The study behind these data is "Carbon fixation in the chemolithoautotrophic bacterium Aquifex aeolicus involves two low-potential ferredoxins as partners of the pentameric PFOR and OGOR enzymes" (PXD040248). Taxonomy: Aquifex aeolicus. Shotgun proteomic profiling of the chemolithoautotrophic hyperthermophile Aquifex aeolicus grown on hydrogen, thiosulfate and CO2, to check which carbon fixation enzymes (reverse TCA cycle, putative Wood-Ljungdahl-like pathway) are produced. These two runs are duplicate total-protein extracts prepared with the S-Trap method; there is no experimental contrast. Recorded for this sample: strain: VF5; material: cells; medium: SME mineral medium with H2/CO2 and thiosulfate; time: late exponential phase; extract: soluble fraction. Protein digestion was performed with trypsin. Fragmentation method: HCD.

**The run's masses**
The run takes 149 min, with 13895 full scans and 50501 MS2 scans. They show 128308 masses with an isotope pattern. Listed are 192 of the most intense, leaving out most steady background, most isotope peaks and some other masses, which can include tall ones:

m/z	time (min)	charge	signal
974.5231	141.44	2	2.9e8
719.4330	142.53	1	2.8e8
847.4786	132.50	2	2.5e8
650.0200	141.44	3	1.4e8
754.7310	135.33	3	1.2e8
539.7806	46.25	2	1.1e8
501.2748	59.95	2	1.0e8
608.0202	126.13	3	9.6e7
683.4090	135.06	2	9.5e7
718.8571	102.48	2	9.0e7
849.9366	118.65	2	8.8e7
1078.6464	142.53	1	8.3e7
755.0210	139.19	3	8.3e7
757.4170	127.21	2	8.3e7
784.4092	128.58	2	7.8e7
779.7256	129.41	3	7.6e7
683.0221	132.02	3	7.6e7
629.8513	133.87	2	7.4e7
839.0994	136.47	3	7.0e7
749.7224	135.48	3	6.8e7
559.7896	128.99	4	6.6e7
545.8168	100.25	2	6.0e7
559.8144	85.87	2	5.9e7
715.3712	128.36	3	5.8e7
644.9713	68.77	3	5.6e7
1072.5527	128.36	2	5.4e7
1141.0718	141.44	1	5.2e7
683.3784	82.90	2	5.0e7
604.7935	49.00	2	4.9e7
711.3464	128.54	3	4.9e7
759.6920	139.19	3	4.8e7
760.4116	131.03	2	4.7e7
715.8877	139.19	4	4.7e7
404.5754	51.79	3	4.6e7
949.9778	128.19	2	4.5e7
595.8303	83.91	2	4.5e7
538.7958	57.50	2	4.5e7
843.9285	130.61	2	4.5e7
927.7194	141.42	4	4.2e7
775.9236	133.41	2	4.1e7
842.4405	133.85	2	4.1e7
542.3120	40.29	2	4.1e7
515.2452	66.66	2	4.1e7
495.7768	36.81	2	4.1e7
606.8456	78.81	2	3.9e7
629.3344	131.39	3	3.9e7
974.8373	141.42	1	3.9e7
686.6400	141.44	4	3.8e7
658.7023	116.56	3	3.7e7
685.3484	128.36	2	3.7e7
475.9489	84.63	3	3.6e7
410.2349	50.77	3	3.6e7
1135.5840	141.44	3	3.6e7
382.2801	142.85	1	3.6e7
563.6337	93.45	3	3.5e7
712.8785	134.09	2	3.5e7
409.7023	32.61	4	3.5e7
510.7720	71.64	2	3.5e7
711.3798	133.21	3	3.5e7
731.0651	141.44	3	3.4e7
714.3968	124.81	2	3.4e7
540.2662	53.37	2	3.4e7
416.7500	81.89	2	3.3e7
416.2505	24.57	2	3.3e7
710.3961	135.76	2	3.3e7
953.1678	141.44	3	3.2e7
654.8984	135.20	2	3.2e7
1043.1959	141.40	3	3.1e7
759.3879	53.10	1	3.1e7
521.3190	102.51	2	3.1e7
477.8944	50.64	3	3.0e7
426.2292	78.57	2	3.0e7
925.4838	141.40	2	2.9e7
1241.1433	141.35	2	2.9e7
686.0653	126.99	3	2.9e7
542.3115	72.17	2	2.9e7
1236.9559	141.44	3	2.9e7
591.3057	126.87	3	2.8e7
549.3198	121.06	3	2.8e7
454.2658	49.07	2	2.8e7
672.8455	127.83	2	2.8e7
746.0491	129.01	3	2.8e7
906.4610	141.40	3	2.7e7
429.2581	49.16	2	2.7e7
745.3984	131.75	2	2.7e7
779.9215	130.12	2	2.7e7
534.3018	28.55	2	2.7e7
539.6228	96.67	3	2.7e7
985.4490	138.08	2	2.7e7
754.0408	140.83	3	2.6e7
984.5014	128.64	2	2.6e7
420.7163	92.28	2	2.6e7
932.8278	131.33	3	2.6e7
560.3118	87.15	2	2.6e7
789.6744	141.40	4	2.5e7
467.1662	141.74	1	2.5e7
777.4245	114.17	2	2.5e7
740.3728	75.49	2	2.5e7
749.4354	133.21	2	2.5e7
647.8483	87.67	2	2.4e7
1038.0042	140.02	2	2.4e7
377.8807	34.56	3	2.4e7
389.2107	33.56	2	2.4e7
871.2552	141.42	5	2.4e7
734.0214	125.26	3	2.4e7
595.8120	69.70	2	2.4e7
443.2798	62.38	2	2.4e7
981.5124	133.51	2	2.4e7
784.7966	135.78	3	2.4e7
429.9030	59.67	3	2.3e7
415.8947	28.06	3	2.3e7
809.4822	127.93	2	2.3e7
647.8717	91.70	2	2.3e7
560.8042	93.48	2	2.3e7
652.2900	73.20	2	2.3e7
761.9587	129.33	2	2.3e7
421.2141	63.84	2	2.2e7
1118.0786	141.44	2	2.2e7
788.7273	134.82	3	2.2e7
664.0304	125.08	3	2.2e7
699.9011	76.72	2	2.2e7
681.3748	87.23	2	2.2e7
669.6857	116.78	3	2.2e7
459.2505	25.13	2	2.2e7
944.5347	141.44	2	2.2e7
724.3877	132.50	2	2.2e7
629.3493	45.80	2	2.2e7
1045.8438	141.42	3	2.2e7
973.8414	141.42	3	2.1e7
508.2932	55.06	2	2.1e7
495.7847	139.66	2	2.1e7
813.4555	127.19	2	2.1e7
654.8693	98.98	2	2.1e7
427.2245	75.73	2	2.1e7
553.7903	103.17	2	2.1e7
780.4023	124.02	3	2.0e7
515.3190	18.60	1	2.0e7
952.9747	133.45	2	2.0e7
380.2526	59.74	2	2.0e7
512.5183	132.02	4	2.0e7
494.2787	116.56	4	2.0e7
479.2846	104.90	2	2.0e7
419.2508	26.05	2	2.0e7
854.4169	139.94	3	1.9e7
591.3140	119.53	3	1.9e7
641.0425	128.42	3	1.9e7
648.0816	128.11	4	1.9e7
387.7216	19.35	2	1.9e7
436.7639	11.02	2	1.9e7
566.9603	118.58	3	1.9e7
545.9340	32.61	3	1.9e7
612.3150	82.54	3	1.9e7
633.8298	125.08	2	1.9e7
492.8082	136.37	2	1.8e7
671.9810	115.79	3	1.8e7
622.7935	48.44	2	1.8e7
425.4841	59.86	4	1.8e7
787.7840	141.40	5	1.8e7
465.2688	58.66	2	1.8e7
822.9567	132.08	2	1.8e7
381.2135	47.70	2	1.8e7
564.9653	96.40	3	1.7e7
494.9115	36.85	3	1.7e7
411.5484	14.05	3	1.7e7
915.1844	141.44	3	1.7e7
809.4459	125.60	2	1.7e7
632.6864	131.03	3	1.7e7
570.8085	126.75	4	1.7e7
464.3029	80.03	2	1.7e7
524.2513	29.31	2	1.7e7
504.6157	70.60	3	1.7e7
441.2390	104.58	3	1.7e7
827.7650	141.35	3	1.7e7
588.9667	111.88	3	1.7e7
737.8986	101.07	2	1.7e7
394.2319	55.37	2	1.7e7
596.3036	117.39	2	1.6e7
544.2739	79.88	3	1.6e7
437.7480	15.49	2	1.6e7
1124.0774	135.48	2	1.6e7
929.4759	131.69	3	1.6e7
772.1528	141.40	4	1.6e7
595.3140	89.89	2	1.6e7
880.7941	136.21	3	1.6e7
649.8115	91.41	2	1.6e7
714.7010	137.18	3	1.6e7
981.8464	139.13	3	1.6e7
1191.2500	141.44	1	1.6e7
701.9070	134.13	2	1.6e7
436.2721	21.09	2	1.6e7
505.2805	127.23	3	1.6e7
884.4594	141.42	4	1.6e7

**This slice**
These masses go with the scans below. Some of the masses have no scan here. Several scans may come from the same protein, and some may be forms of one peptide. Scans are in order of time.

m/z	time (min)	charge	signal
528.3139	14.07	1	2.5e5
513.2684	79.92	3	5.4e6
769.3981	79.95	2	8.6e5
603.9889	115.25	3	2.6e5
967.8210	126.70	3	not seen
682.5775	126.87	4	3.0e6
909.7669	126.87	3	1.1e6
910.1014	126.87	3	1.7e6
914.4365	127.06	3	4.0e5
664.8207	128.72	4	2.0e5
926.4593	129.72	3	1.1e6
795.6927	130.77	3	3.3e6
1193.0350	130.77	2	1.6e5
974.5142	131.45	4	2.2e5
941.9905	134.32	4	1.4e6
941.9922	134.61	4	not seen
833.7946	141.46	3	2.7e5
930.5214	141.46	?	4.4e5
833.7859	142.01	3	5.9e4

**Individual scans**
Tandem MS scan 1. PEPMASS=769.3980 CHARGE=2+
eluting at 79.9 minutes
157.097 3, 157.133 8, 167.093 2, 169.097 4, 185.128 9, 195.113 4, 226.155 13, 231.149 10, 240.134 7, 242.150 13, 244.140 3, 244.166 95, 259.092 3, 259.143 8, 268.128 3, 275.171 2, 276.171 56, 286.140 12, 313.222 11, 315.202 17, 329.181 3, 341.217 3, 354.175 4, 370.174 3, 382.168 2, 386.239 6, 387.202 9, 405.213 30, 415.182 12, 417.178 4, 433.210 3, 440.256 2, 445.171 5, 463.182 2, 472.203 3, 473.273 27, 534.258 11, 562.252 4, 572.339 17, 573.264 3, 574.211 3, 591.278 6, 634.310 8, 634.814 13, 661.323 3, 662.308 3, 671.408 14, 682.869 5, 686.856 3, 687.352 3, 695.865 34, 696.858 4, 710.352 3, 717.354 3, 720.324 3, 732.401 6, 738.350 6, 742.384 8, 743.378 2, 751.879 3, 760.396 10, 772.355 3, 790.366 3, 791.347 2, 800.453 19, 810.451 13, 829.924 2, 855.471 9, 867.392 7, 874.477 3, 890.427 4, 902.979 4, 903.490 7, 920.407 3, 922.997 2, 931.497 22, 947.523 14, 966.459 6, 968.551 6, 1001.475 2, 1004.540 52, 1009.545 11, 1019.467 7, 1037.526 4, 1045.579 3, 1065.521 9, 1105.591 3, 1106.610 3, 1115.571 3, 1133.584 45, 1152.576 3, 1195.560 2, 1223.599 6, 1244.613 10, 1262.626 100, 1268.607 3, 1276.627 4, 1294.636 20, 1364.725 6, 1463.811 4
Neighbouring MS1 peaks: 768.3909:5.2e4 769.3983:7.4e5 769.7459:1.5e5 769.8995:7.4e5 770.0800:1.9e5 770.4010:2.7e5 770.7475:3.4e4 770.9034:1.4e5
Sequence: FKEEGFEVVSAAPK (prob. 0.99)
Fragment ions:
1262.626: y12
244.166: y2
276.171: b2
1004.540: y10
1133.584: y11
695.865: y13^2
405.213: b3
473.273: y5
1294.636: b12
800.453: y8
572.339: y6
315.202: y3
947.523: y9
671.408: y7
226.155: y2-H2O
534.258: b4
760.396: parent-H2O^2
1244.613: y12-H2O
387.202: b3-H2O
1065.521: b9
259.143: b2-NH3
867.392: b7
240.134: AAP internal
966.459: b8
738.350: b6
386.239: y4
591.278: b5
1223.599: b11
169.097: AP internal
1037.526: a9
1276.627: b12-H2O
1115.571: y11-H2O
710.352: a6
573.264: b5-H2O
433.210: GFEV internal
687.352: b13-H2O^2
329.181: VSAA internal
1152.576: b10
686.856: y13-H2O^2
259.092: EE internal
463.182: EEGF internal

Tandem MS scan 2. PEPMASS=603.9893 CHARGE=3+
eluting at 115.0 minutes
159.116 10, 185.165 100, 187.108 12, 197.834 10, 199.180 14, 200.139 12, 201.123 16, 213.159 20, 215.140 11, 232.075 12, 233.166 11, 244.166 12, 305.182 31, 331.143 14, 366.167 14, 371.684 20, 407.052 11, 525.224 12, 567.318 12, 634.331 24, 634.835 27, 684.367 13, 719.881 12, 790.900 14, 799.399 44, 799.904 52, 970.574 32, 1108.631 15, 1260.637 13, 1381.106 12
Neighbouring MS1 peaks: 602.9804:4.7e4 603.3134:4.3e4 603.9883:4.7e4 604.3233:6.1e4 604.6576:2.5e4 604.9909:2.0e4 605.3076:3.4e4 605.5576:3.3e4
Sequence: LVC(cam)AVC(cam)HGPWVLISAK (prob. 0.90)
Fragment ions:
185.165: a2
799.904: y14^2 13C
799.399: y14^2
970.574: y9
305.182: y3
634.835: y11^2 13C
634.331: y11^2
213.159: b2
201.123: y2-NH3
331.143: VC(cam)A internal
790.900: y14-NH3^2
232.075: C(cam)A internal
200.139: y2-H2O

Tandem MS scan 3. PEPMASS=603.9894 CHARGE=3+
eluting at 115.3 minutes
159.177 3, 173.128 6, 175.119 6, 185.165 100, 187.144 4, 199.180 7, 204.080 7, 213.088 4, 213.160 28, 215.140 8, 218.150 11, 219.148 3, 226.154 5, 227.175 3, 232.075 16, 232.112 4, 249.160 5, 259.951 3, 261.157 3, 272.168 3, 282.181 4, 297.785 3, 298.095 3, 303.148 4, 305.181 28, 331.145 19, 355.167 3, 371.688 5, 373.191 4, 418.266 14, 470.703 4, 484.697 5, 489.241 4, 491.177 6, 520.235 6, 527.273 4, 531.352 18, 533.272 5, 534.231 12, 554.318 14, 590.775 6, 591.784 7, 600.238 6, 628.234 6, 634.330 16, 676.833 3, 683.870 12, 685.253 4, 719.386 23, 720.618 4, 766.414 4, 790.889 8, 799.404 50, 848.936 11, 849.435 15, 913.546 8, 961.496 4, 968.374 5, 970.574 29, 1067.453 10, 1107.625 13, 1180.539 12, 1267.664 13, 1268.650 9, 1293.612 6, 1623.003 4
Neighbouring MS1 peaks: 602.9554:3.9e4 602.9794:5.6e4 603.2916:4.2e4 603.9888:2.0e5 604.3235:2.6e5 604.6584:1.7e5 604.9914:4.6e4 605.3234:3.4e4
Same precursor as scan 2 and at about the same time. Recurring here: scan 2's b2, y3, y9, y11^2 and y14^2.
Sequence: LVC(cam)AVC(cam)HGPWVLISAK (prob. 0.99)
Fragment ions:
185.165: a2
799.404: y14^2
970.574: y9
213.160: b2
305.181: y3
719.386: y13^2
331.145: VC(cam)A internal
531.352: y5
232.075: C(cam)A internal
634.330: y11^2
849.435: y15^2 13C
418.266: y4
554.318: y10^2
1107.625: y10
1267.664: y11
683.870: y12^2
1180.539: b10
848.936: y15^2
218.150: y2
913.546: y8
790.889: y14-NH3^2
199.180: LI-CO internal
204.080: C(cam)A-CO internal
590.775: b10^2
491.177: C(cam)AVC(cam) internal
533.272: y14^3
373.191: b3
298.095: C(cam)H internal
227.175: LI internal

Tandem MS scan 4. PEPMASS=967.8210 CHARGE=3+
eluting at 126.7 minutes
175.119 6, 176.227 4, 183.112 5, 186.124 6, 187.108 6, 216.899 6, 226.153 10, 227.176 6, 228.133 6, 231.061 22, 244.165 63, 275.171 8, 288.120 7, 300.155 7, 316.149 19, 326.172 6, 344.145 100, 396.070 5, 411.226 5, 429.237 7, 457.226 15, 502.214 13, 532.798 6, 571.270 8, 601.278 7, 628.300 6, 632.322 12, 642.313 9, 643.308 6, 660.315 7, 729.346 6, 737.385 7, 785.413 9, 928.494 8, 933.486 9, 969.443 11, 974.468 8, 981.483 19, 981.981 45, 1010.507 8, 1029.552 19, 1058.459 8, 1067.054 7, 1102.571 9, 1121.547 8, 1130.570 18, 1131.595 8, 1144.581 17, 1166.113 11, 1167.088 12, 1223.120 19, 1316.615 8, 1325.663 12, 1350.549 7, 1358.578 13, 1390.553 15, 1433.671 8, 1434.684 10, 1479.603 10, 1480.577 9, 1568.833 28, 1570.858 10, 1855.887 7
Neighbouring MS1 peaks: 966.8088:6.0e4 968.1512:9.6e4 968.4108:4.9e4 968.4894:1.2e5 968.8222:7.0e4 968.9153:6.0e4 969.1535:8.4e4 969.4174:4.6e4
Sequence: DDLINAGANYTGKPVEVDGNLITATDPK (prob. 0.90)
Fragment ions:
344.145: b3
244.165: y2
1568.833: y15
231.061: b2
1223.120: y24^2
1029.552: y10
316.149: a3
1130.570: y22^2
1144.581: y11
457.226: b4
632.322: y6
1166.113: y23^2
226.153: y2-H2O
642.313: b6
571.270: b5
1316.615: b13-NH3
1855.887: b18-NH3
288.120: ATD internal
186.124: GK internal
326.172: PVE internal
227.176: LI internal
228.133: IN internal

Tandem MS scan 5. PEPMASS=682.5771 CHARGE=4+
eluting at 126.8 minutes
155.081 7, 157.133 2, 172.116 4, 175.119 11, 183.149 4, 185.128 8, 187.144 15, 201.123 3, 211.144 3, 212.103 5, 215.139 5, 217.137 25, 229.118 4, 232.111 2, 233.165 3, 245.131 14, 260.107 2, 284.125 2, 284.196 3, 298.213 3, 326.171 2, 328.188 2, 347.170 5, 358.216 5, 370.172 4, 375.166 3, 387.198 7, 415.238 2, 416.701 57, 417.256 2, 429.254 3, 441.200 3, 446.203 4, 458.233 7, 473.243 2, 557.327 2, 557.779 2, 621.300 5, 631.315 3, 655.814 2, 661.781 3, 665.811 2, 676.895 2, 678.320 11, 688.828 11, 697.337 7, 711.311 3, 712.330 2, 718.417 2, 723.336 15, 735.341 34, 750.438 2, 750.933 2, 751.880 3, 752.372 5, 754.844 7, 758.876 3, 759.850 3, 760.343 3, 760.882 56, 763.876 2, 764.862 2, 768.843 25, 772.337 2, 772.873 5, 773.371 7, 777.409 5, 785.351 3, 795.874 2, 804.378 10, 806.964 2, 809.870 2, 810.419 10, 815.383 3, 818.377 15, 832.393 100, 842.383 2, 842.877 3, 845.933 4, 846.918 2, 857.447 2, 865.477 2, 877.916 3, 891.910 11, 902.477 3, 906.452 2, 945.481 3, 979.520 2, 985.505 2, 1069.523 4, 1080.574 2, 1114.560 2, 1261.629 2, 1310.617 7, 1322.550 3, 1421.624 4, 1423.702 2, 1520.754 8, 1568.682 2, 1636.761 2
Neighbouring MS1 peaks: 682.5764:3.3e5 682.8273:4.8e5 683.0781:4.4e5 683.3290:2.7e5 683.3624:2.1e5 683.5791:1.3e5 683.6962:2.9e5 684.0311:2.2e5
Sequence: TIKDVYHQEFDC(cam)VFIPGGYAPDR (prob. 0.99)
Fragment ions:
832.393: y8
416.701: y8^2
735.341: y7
768.843: b12^2
818.377: b13^2
187.144: a2
678.320: y6
175.119: y1
688.828: b11^2
891.910: b14^2
155.081: PG internal
387.198: y3
458.233: y4
215.139: b2
621.300: y5
212.103: PGG internal
183.149: IP-CO internal
370.172: y3-NH3
446.203: PGGYA internal
945.481: y9
375.166: PGGY internal
211.144: IP internal
631.315: b10^2
809.870: b13-NH3^2
232.111: C(cam)V-CO internal
557.327: b5
260.107: C(cam)V internal
985.505: b8
857.447: b7
284.125: APD internal
1261.629: b10
1114.560: b9
557.779: b9^2
473.243: y9^2

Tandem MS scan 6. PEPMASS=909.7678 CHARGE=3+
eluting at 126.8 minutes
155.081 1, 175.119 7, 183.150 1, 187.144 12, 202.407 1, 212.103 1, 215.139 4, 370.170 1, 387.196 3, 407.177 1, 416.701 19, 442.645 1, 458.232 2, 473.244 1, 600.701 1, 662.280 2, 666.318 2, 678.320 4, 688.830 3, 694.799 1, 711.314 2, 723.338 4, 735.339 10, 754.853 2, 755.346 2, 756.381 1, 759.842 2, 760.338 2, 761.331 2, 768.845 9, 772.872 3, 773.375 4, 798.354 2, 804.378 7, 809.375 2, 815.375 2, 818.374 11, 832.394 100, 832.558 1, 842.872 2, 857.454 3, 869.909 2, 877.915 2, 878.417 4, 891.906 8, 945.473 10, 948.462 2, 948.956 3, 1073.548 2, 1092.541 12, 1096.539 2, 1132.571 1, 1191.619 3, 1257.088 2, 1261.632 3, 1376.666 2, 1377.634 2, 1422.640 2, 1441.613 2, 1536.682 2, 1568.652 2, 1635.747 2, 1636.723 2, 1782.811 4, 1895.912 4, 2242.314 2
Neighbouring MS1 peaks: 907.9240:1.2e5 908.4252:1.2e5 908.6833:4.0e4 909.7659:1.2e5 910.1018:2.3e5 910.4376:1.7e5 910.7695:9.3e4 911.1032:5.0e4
Same neutral mass as scan 5, at another charge and at about the same time. Shared peaks include that scan's y3, y4, y6, y7, y8, y8^2, y9 and y9^2.
Sequence: TIKDVYHQEFDC(cam)VFIPGGYAPDR (prob. 0.99)
Fragment ions:
832.394: y8
416.701: y8^2
1092.541: y10
187.144: a2
818.374: b13^2
945.473: y9
735.339: y7
768.845: b12^2
891.906: b14^2
175.119: y1
215.139: b2
678.320: y6
1782.811: b14
1895.912: b15
688.830: b11^2
1191.619: y11
1261.632: b10
857.454: b7
948.956: b15^2 13C
387.196: y3
1635.747: b13
1257.088: y21^2
815.375: y8-NH3
1096.539: b9-H2O
948.462: b15^2
809.375: b13-H2O^2
1376.666: b11
458.232: y4
1536.682: b12
798.354: y14-H2O^2
760.338: b12-NH3^2
759.842: b12-H2O^2
155.081: PG internal
407.177: C(cam)VF internal
473.244: y9^2
212.103: PGG internal
370.170: y3-NH3

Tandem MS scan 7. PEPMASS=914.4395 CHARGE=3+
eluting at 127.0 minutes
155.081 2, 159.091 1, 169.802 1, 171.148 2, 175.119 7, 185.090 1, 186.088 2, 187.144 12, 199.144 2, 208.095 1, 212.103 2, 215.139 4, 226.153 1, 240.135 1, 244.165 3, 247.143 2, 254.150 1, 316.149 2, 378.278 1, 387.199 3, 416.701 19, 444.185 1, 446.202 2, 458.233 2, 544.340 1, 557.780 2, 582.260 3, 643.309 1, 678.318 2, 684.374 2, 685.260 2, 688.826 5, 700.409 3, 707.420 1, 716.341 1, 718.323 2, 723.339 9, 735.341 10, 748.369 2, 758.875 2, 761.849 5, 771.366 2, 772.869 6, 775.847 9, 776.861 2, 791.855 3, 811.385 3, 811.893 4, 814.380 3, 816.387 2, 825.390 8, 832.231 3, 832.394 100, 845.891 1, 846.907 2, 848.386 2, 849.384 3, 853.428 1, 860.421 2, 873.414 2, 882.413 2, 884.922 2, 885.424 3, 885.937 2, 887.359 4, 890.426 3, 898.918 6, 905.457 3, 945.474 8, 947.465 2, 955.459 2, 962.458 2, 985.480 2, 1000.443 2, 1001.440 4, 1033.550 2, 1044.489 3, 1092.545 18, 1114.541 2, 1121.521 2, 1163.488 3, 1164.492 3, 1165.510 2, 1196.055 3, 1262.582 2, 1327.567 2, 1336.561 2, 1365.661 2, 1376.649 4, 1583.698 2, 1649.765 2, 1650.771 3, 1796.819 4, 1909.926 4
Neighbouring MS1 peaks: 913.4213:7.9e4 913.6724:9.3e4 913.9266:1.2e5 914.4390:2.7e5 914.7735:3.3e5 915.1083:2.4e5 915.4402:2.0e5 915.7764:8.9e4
Against scan 6, the neutral mass is about 14.02 Da heavier. Shared peaks include scan 6's y3, y4, y6, y7, y8, y8^2, y9 and y10. Shifted by that mass, divided by the ion's charge: that scan's b12^2 to 775.847, b13 to 1649.765, b13^2 to 825.390, b14 to 1796.819, b14^2 to 898.918.
Sequence: TIKDVYHQEFDC(pam)VFIPGGYAPDR (prob. 0.90)
Fragment ions:
832.394: y8
416.701: y8^2
1092.545: y10
187.144: a2
735.341: y7
775.847: b12^2
825.390: b13^2
945.474: y9
175.119: y1
898.918: b14^2
688.826: b11^2
215.139: b2
1909.926: b15
1796.819: b14
1376.649: b11
1650.771: b13 13C
387.199: y3
814.380: y14^2
816.387: b13-H2O^2
1649.765: b13
1114.541: b9
557.780: b9^2
1365.661: y12
718.323: y7-NH3
955.459: b15^2
155.081: PG internal
458.233: y4
678.318: y6
446.202: PGGYA internal
247.143: VF internal
212.103: PGG internal

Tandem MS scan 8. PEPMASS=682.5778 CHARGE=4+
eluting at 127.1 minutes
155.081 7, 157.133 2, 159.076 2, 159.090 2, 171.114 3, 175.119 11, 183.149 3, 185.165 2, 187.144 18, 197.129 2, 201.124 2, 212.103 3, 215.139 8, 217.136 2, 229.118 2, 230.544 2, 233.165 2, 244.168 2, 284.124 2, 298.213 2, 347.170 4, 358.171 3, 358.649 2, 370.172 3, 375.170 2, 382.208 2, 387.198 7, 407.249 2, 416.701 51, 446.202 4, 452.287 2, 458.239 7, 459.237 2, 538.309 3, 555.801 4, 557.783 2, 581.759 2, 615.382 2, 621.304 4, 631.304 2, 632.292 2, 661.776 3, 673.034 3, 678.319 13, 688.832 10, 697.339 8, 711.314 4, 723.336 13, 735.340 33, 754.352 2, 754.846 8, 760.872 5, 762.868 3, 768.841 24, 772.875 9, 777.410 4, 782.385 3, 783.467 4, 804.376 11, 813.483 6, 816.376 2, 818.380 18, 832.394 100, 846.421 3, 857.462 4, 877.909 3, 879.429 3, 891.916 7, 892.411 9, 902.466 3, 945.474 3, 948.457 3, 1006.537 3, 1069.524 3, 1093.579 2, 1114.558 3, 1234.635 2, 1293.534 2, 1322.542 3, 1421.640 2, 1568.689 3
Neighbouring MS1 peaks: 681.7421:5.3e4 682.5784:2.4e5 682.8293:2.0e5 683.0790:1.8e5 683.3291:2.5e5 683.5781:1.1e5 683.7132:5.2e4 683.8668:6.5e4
The same neutral mass as scan 6, at another charge and at about the same time. Shared peaks include that scan's y1, y3, y4, y6, y7, y8, y8^2 and y9.
Sequence: TIKDVYHQEFDC(cam)VFIPGGYAPDR (prob. 0.99)
Fragment ions:
832.394: y8
416.701: y8^2
735.340: y7
768.841: b12^2
818.380: b13^2
187.144: a2
678.319: y6
175.119: y1
688.832: b11^2
892.411: b14^2 13C
215.139: b2
387.198: y3
155.081: PG internal
891.916: b14^2
458.239: y4
621.304: y5
446.202: PGGYA internal
857.462: b7
212.103: PGG internal
945.474: y9
370.172: y3-NH3
1114.558: b9
948.457: b15^2
631.304: b10^2
375.170: PGGY internal
557.783: b9^2
197.129: b2-H2O
284.124: APD internal

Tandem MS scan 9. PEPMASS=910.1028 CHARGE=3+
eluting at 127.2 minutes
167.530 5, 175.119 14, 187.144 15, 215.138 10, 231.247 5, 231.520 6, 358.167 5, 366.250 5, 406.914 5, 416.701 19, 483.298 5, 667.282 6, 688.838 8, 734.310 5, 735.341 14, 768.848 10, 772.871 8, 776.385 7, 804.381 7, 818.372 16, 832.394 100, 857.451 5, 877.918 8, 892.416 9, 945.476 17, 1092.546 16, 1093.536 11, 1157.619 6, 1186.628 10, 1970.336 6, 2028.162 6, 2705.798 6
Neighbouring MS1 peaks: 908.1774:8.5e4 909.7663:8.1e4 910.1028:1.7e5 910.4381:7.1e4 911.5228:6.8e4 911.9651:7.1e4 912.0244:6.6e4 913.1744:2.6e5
Sequence: TIKDVYHQEFDC(cam)VFIPGGYAPDR isolated at M+1 (prob. 0.90)
Fragment ions:
832.394: y8
416.701: y8^2
945.476: y9
818.372: b13^2
1092.546: y10
187.144: a2
175.119: y1
735.341: y7
768.848: b12^2
215.138: b2
857.451: b7

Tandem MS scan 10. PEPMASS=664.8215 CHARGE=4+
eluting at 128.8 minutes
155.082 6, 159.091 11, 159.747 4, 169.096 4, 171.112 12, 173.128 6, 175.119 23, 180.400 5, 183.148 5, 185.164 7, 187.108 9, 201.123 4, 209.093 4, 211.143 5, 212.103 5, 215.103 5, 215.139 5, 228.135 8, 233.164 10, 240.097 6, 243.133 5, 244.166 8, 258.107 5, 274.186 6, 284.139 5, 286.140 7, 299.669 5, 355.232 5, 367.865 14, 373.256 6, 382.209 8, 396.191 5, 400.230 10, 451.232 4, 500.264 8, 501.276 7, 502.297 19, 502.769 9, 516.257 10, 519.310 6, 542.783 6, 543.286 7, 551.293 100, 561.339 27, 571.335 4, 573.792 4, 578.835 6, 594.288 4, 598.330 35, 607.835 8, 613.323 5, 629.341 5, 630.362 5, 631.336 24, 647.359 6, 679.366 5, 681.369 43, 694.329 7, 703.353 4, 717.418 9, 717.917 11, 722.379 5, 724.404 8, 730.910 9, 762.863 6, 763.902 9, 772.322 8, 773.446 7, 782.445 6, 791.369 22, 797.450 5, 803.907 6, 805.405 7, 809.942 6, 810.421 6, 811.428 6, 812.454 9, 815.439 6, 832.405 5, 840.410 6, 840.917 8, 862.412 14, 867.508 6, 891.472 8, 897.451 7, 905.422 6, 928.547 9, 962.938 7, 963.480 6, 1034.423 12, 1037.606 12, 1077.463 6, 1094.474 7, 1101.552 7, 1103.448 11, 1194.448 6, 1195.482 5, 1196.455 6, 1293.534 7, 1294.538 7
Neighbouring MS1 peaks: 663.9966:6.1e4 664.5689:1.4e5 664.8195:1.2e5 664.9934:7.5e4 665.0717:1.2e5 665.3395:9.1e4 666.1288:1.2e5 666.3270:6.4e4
Sequence: DVYHQEFDC(cam)VFIPGGYAPDRLR isolated at M+2 (prob. 0.90)
Fragment ions:
551.293: y10^2
681.369: y12^2
175.119: y1
367.865: y10^3
1034.423: b8
502.769: y9^2
730.910: y13^2
187.108: a2
772.322: b6
607.835: y11^2
543.286: y10-NH3^2 13C
1294.538: b10 13C
1293.534: b10
1194.448: b9
542.783: y10-NH3^2
212.103: PGG internal
215.103: b2

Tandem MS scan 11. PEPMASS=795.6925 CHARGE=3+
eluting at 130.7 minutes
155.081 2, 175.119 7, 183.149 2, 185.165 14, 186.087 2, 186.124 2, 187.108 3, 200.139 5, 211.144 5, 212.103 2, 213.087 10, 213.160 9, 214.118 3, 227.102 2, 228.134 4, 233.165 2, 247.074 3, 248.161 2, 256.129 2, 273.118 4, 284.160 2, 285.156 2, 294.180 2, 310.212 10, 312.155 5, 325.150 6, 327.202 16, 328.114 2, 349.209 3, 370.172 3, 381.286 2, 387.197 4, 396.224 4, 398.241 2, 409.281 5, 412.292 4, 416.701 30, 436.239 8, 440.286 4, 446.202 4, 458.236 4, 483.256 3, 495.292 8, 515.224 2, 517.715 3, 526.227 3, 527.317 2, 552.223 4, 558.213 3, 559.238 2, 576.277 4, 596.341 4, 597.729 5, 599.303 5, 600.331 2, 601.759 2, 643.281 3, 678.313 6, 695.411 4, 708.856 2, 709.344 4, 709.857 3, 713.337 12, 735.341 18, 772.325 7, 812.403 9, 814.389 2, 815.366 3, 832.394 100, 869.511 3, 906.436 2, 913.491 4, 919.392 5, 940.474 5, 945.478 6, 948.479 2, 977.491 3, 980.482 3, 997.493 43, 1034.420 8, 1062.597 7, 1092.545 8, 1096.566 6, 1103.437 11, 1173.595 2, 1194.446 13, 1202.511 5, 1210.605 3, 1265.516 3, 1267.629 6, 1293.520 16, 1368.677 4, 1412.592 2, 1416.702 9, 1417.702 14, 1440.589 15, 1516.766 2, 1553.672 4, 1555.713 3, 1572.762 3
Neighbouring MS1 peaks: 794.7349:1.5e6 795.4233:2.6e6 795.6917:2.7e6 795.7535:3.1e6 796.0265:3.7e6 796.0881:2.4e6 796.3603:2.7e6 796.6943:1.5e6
Against scan 5, the neutral mass is about 342.22 Da lighter. Shared peaks include that scan's y1, y3, y4, y7, y8, y8^2 and y9. Shifted by that mass, divided by the ion's charge: scan 5's b7 to 515.224 (b4 here), b8 to 643.281 (b5 here), b9 to 772.325 (b6 here), b10 to 919.392 (b7 here), b11^2 to 517.715 (b8^2 here).
Sequence: DVYHQEFDC(cam)VFIPGGYAPDR (prob. 0.99)
Fragment ions:
832.394: y8
416.701: y8^2
735.341: y7
1293.520: b10
1440.589: b11
1194.446: b9
213.087: PD internal
1034.420: b8
1092.545: y10
175.119: y1
772.325: b6
945.478: y9
211.144: IP internal
919.392: b7
597.729: b9^2
458.236: y4
1553.672: b12
273.118: y2-NH3
387.197: y3
446.202: PGGYA internal
643.281: b5
187.108: a2
815.366: y8-NH3
1265.516: a10
370.172: y3-NH3
517.715: b8^2
155.081: PG internal
1412.592: a11
1173.595: y11-H2O
814.389: y8-H2O
183.149: IP-CO internal
212.103: PGG internal
515.224: b4

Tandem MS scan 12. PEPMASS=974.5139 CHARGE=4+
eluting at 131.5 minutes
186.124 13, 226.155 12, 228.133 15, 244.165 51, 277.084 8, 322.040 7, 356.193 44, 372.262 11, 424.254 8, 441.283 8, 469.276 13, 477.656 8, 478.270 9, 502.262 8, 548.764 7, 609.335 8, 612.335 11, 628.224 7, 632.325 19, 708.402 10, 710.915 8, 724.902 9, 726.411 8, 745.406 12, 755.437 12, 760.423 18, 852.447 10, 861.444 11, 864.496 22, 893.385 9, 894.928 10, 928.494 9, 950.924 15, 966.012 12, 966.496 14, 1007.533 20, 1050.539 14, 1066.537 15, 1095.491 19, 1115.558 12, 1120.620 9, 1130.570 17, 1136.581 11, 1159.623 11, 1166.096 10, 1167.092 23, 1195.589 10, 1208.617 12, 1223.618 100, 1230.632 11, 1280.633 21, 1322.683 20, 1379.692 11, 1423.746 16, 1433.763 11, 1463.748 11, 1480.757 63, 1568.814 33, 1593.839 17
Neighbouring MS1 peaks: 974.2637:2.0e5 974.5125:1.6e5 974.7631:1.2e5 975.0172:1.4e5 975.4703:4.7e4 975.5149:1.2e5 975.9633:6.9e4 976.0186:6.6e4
Sequence: KVTGFFAIKDDLINAGANYTGKPVEVDGNLITATDPK isolated at M+2 (prob. 0.80); KVTGFFAIKDDLIN(deam)AGANYTGKPVEVDGNLITATDPK isolated at M+1 (prob. 0.10)
Deamidation and a 13C precursor both add about 1 Da.
Fragment ions (first sequence):
244.165: y2
356.193: INAG internal
1568.814: y15
864.496: b8
632.325: y6
1130.570: y22^2
1423.746: b27-H2O^2
1066.537: y20^2
226.155: y2-H2O
745.406: y7
1166.096: y23^2
724.902: b13^2

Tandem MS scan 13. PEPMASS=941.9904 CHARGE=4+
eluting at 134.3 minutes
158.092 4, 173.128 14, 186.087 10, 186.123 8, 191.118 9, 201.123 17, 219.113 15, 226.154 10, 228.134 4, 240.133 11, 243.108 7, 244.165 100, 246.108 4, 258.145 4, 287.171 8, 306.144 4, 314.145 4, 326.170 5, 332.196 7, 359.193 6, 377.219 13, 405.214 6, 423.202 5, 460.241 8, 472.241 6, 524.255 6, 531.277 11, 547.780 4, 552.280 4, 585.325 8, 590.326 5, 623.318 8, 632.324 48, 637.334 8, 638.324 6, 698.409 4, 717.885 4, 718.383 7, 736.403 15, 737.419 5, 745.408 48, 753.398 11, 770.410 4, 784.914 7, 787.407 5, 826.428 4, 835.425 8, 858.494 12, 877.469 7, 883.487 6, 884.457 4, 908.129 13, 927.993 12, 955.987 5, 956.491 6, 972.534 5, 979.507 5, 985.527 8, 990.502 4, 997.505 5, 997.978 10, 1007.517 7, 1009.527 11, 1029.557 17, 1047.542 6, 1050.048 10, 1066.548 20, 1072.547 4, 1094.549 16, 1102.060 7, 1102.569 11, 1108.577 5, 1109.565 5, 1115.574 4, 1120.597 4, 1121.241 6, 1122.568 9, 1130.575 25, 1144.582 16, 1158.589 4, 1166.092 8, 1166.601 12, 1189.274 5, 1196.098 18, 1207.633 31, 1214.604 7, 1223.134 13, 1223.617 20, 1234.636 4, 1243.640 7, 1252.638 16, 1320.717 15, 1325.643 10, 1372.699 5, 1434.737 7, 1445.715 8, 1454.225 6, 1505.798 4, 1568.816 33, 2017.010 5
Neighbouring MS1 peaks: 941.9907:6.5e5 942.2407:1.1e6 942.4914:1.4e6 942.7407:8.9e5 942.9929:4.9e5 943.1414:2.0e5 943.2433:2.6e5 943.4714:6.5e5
Relative to scan 4, the neutral mass is about 863.49 Da heavier. Shared peaks include that scan's y2, y6, y10, y11, y15, y22^2 and y23^2. Shifted by that mass: scan 4's b2 to 1094.549 (b10 here), b3 to 1207.633 (b11 here), b4 to 1320.717 (b12 here), b6 to 1505.798 (b14 here).
Sequence: VTGFFAIKDDLINAGANYTGKPVEVDGNLITATDPK (prob. 0.99)
Fragment ions:
244.165: y2
745.408: y7
632.324: y6
1568.816: y15
1207.633: b11
1130.575: y22^2
1066.548: y20^2
201.123: b2
1029.557: y10
1144.582: y11
1252.638: b24-H2O^2
1094.549: b10
1320.717: b12
736.403: b7
219.113: FA internal
173.128: a2
377.219: a4
1166.601: y23^2 13C
927.993: y18^2
858.494: y8
1102.569: b32^3
531.277: y5
240.133: b3-H2O
1009.527: y19^2
753.398: b14^2
226.154: y2-H2O
186.087: NA internal
191.118: FA-CO internal
186.123: GK internal
623.318: b6
460.241: y4
1166.092: y23^2
287.171: TGK internal
1445.715: b28-NH3^2
1214.604: y24-NH3^2
243.108: NAG internal
332.196: FAI internal
1007.517: b29^3
1102.060: y21^2
1243.640: y12
784.914: y15^2
877.469: y17^2
359.193: y3
956.491: b18^2 13C
405.214: b4
1454.225: b28^2
472.241: IKDD internal
423.202: GFFA internal
326.170: PVE internal
997.505: b19-H2O^2
972.534: y9
955.987: b18^2
1372.699: y13
258.145: b3
552.280: b5
547.780: b10^2
306.144: TGF internal
717.885: b13^2
1505.798: b14
228.134: IN internal
314.145: NAGA internal
158.092: NA-CO internal

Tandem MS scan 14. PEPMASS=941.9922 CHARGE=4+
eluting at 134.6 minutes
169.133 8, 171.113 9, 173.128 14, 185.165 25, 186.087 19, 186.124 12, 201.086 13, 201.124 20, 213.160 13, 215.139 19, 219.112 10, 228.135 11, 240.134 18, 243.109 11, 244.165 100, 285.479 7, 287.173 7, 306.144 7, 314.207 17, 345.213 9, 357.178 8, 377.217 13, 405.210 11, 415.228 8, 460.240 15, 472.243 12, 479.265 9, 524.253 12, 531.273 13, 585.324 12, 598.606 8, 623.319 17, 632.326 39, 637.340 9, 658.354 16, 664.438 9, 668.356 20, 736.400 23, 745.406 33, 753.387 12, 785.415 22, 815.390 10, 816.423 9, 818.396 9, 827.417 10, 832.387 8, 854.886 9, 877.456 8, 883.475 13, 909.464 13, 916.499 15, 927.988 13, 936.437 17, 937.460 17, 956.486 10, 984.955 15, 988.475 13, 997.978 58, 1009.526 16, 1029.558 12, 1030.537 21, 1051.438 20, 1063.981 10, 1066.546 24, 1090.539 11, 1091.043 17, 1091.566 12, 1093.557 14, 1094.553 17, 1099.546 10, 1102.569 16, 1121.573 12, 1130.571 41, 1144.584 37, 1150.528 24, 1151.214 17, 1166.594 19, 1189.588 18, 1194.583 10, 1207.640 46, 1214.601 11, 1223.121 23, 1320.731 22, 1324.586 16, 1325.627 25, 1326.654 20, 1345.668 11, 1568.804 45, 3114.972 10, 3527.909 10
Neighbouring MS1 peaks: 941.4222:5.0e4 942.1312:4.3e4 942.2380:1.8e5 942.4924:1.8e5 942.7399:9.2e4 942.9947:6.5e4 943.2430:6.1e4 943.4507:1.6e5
Same precursor as scan 13 and at about the same time. The peaks in common include that scan's y10, y11, y15, y17^2, y18^2, y19^2, y20^2 and y22^2.
Sequence: VTGFFAIKDDLINAGANYTGKPVEVDGNLITATDPK (prob. 0.99)
Fragment ions:
244.165: y2
997.978: b19-NH3^2
1207.640: b11
1568.804: y15
1130.571: y22^2
632.326: y6
1144.584: y11
745.406: y7
1066.546: y20^2
736.400: b7
1223.121: y24^2
1320.731: b12
201.124: b2
186.087: NA internal
215.139: IT internal
240.134: b3-H2O
1094.553: b10
1091.043: b21-NH3^2 13C
623.319: b6
1102.569: b32^3
1009.526: y19^2
460.240: y4
173.128: a2
1093.557: y21-NH3^2
377.217: a4
927.988: y18^2
531.273: y5
585.324: y17^3
1029.558: y10
186.124: GK internal
1121.573: y22-H2O^2
472.243: IKDD internal
243.109: NAG internal
1090.539: b21-NH3^2
1214.601: y24-NH3^2
405.210: b4
228.135: IN internal
219.112: FA internal
479.265: FFAI internal
877.456: y17^2
287.173: TGK internal
306.144: TGF internal

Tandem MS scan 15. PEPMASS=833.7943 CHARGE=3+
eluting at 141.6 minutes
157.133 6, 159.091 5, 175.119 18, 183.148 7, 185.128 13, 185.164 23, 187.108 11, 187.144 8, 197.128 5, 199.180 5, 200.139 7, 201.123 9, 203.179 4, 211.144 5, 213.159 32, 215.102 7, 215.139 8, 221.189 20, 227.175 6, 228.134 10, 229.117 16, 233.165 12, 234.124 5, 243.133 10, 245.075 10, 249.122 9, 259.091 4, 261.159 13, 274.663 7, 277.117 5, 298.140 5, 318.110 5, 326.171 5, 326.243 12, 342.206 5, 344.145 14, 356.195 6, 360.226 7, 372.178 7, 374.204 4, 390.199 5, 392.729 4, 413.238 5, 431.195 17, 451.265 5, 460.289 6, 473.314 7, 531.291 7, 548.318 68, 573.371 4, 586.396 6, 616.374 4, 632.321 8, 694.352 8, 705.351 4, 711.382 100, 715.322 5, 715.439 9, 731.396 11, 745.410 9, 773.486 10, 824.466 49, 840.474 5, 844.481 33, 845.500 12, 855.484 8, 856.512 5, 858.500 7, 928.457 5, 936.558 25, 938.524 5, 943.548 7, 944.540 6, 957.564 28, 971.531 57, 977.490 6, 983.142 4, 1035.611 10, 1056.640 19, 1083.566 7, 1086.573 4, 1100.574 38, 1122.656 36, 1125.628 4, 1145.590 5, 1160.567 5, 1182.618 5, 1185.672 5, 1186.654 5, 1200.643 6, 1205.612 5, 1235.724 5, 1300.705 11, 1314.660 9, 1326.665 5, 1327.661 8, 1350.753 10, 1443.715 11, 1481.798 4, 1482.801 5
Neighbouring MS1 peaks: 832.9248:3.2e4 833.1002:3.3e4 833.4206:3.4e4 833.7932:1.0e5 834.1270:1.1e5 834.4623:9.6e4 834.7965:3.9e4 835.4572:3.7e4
Sequence: VLIFLEELVEDVEFIYPYLR (prob. 0.90)
Fragment ions:
711.382: y5
548.318: y4
971.531: y7
824.466: y6
1100.574: y8
844.481: b7
213.159: b2
957.564: b8
185.164: a2
1056.640: b9
175.119: y1
229.117: VE internal
344.145: VED internal
261.159: IF internal
233.165: IF-CO internal
326.243: b3
1300.705: b11
187.108: DV-CO internal
1443.715: y11
245.075: ED internal
243.133: LE internal
201.123: VE-CO internal
249.122: EF-CO internal
715.439: b6
1314.660: y10
215.139: LE-CO internal
694.352: y5-NH3
215.102: DV internal
274.663: y4^2
372.178: LEE internal
473.314: b4
531.291: y4-NH3
1200.643: y19^2
227.175: LI internal
356.195: y5^2
586.396: b5
277.117: EF internal
199.180: LI-CO internal
1182.618: y9-NH3
451.265: y3
1185.672: b10
259.091: EE internal
374.204: IYP internal

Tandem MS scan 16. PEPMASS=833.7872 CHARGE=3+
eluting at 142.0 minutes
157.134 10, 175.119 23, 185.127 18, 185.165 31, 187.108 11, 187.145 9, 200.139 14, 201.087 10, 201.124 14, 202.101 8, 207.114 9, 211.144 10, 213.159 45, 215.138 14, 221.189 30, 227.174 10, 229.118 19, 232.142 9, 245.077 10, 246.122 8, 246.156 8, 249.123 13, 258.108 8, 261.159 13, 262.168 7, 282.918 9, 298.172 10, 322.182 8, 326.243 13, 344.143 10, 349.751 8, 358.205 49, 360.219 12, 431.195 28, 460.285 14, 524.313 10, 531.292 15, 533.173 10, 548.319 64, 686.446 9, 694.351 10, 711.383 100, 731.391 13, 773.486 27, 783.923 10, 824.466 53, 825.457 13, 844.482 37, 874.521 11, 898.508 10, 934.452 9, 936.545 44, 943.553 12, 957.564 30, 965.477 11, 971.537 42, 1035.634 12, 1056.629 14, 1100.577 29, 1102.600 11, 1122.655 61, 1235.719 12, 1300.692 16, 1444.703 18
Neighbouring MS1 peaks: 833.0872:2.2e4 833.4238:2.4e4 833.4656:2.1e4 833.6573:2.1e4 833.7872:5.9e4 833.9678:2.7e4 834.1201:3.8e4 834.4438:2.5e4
The same precursor as scan 15 and at about the same time. The peaks in common include that scan's b9, b11, y1, y4, y5, y6, y7 and y8.
Sequence: VLIFLEELVEDVEFIYPYLR (prob. 0.99)
Fragment ions:
711.383: y5
548.319: y4
824.466: y6
213.159: b2
971.537: y7
844.482: b7
185.165: a2
957.564: b8
1100.577: y8
175.119: y1
229.118: VE internal
1300.692: b11
531.292: y4-NH3
1056.629: b9
201.124: VE-CO internal
326.243: b3
261.159: IF internal
344.143: VED internal
694.351: y5-NH3
245.077: ED internal
227.174: LI internal

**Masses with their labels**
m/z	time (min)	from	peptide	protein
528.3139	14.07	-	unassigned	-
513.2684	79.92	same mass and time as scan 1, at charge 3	FKEEGFEVVSAAPK	pfpI
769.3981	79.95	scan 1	FKEEGFEVVSAAPK	pfpI
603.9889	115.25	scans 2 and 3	LVC(cam)AVC(cam)HGPWVLISAK	pfpI
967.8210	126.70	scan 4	DDLINAGANYTGKPVEVDGNLITATDPK	pfpI
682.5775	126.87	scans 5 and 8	TIKDVYHQEFDC(cam)VFIPGGYAPDR	pfpI
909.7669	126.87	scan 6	TIKDVYHQEFDC(cam)VFIPGGYAPDR	pfpI
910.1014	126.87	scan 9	TIKDVYHQEFDC(cam)VFIPGGYAPDR isolated at M+1	pfpI
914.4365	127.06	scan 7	TIKDVYHQEFDC(pam)VFIPGGYAPDR	pfpI
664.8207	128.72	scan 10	DVYHQEFDC(cam)VFIPGGYAPDRLR isolated at M+2	pfpI
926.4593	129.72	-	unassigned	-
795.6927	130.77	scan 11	DVYHQEFDC(cam)VFIPGGYAPDR	pfpI
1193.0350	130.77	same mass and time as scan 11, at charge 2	DVYHQEFDC(cam)VFIPGGYAPDR	pfpI
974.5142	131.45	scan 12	KVTGFFAIKDDLINAGANYTGKPVEVDGNLITATDPK isolated at M+2 (uncertain)	pfpI
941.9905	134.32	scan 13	VTGFFAIKDDLINAGANYTGKPVEVDGNLITATDPK	pfpI
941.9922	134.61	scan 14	VTGFFAIKDDLINAGANYTGKPVEVDGNLITATDPK	pfpI
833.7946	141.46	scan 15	VLIFLEELVEDVEFIYPYLR	pfpI
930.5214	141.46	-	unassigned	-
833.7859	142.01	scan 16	VLIFLEELVEDVEFIYPYLR	pfpI

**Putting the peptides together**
- Scans 1, 2, 3, 4, 5, 6, 7, 8, 9, 10, 11, 12, 13, 14, 15 and 16: 9 peptides of Protease I (pfpI, O66869). These scans cover residues 4-37, 54-78, 96-111 and 117-153 of its 167 residues.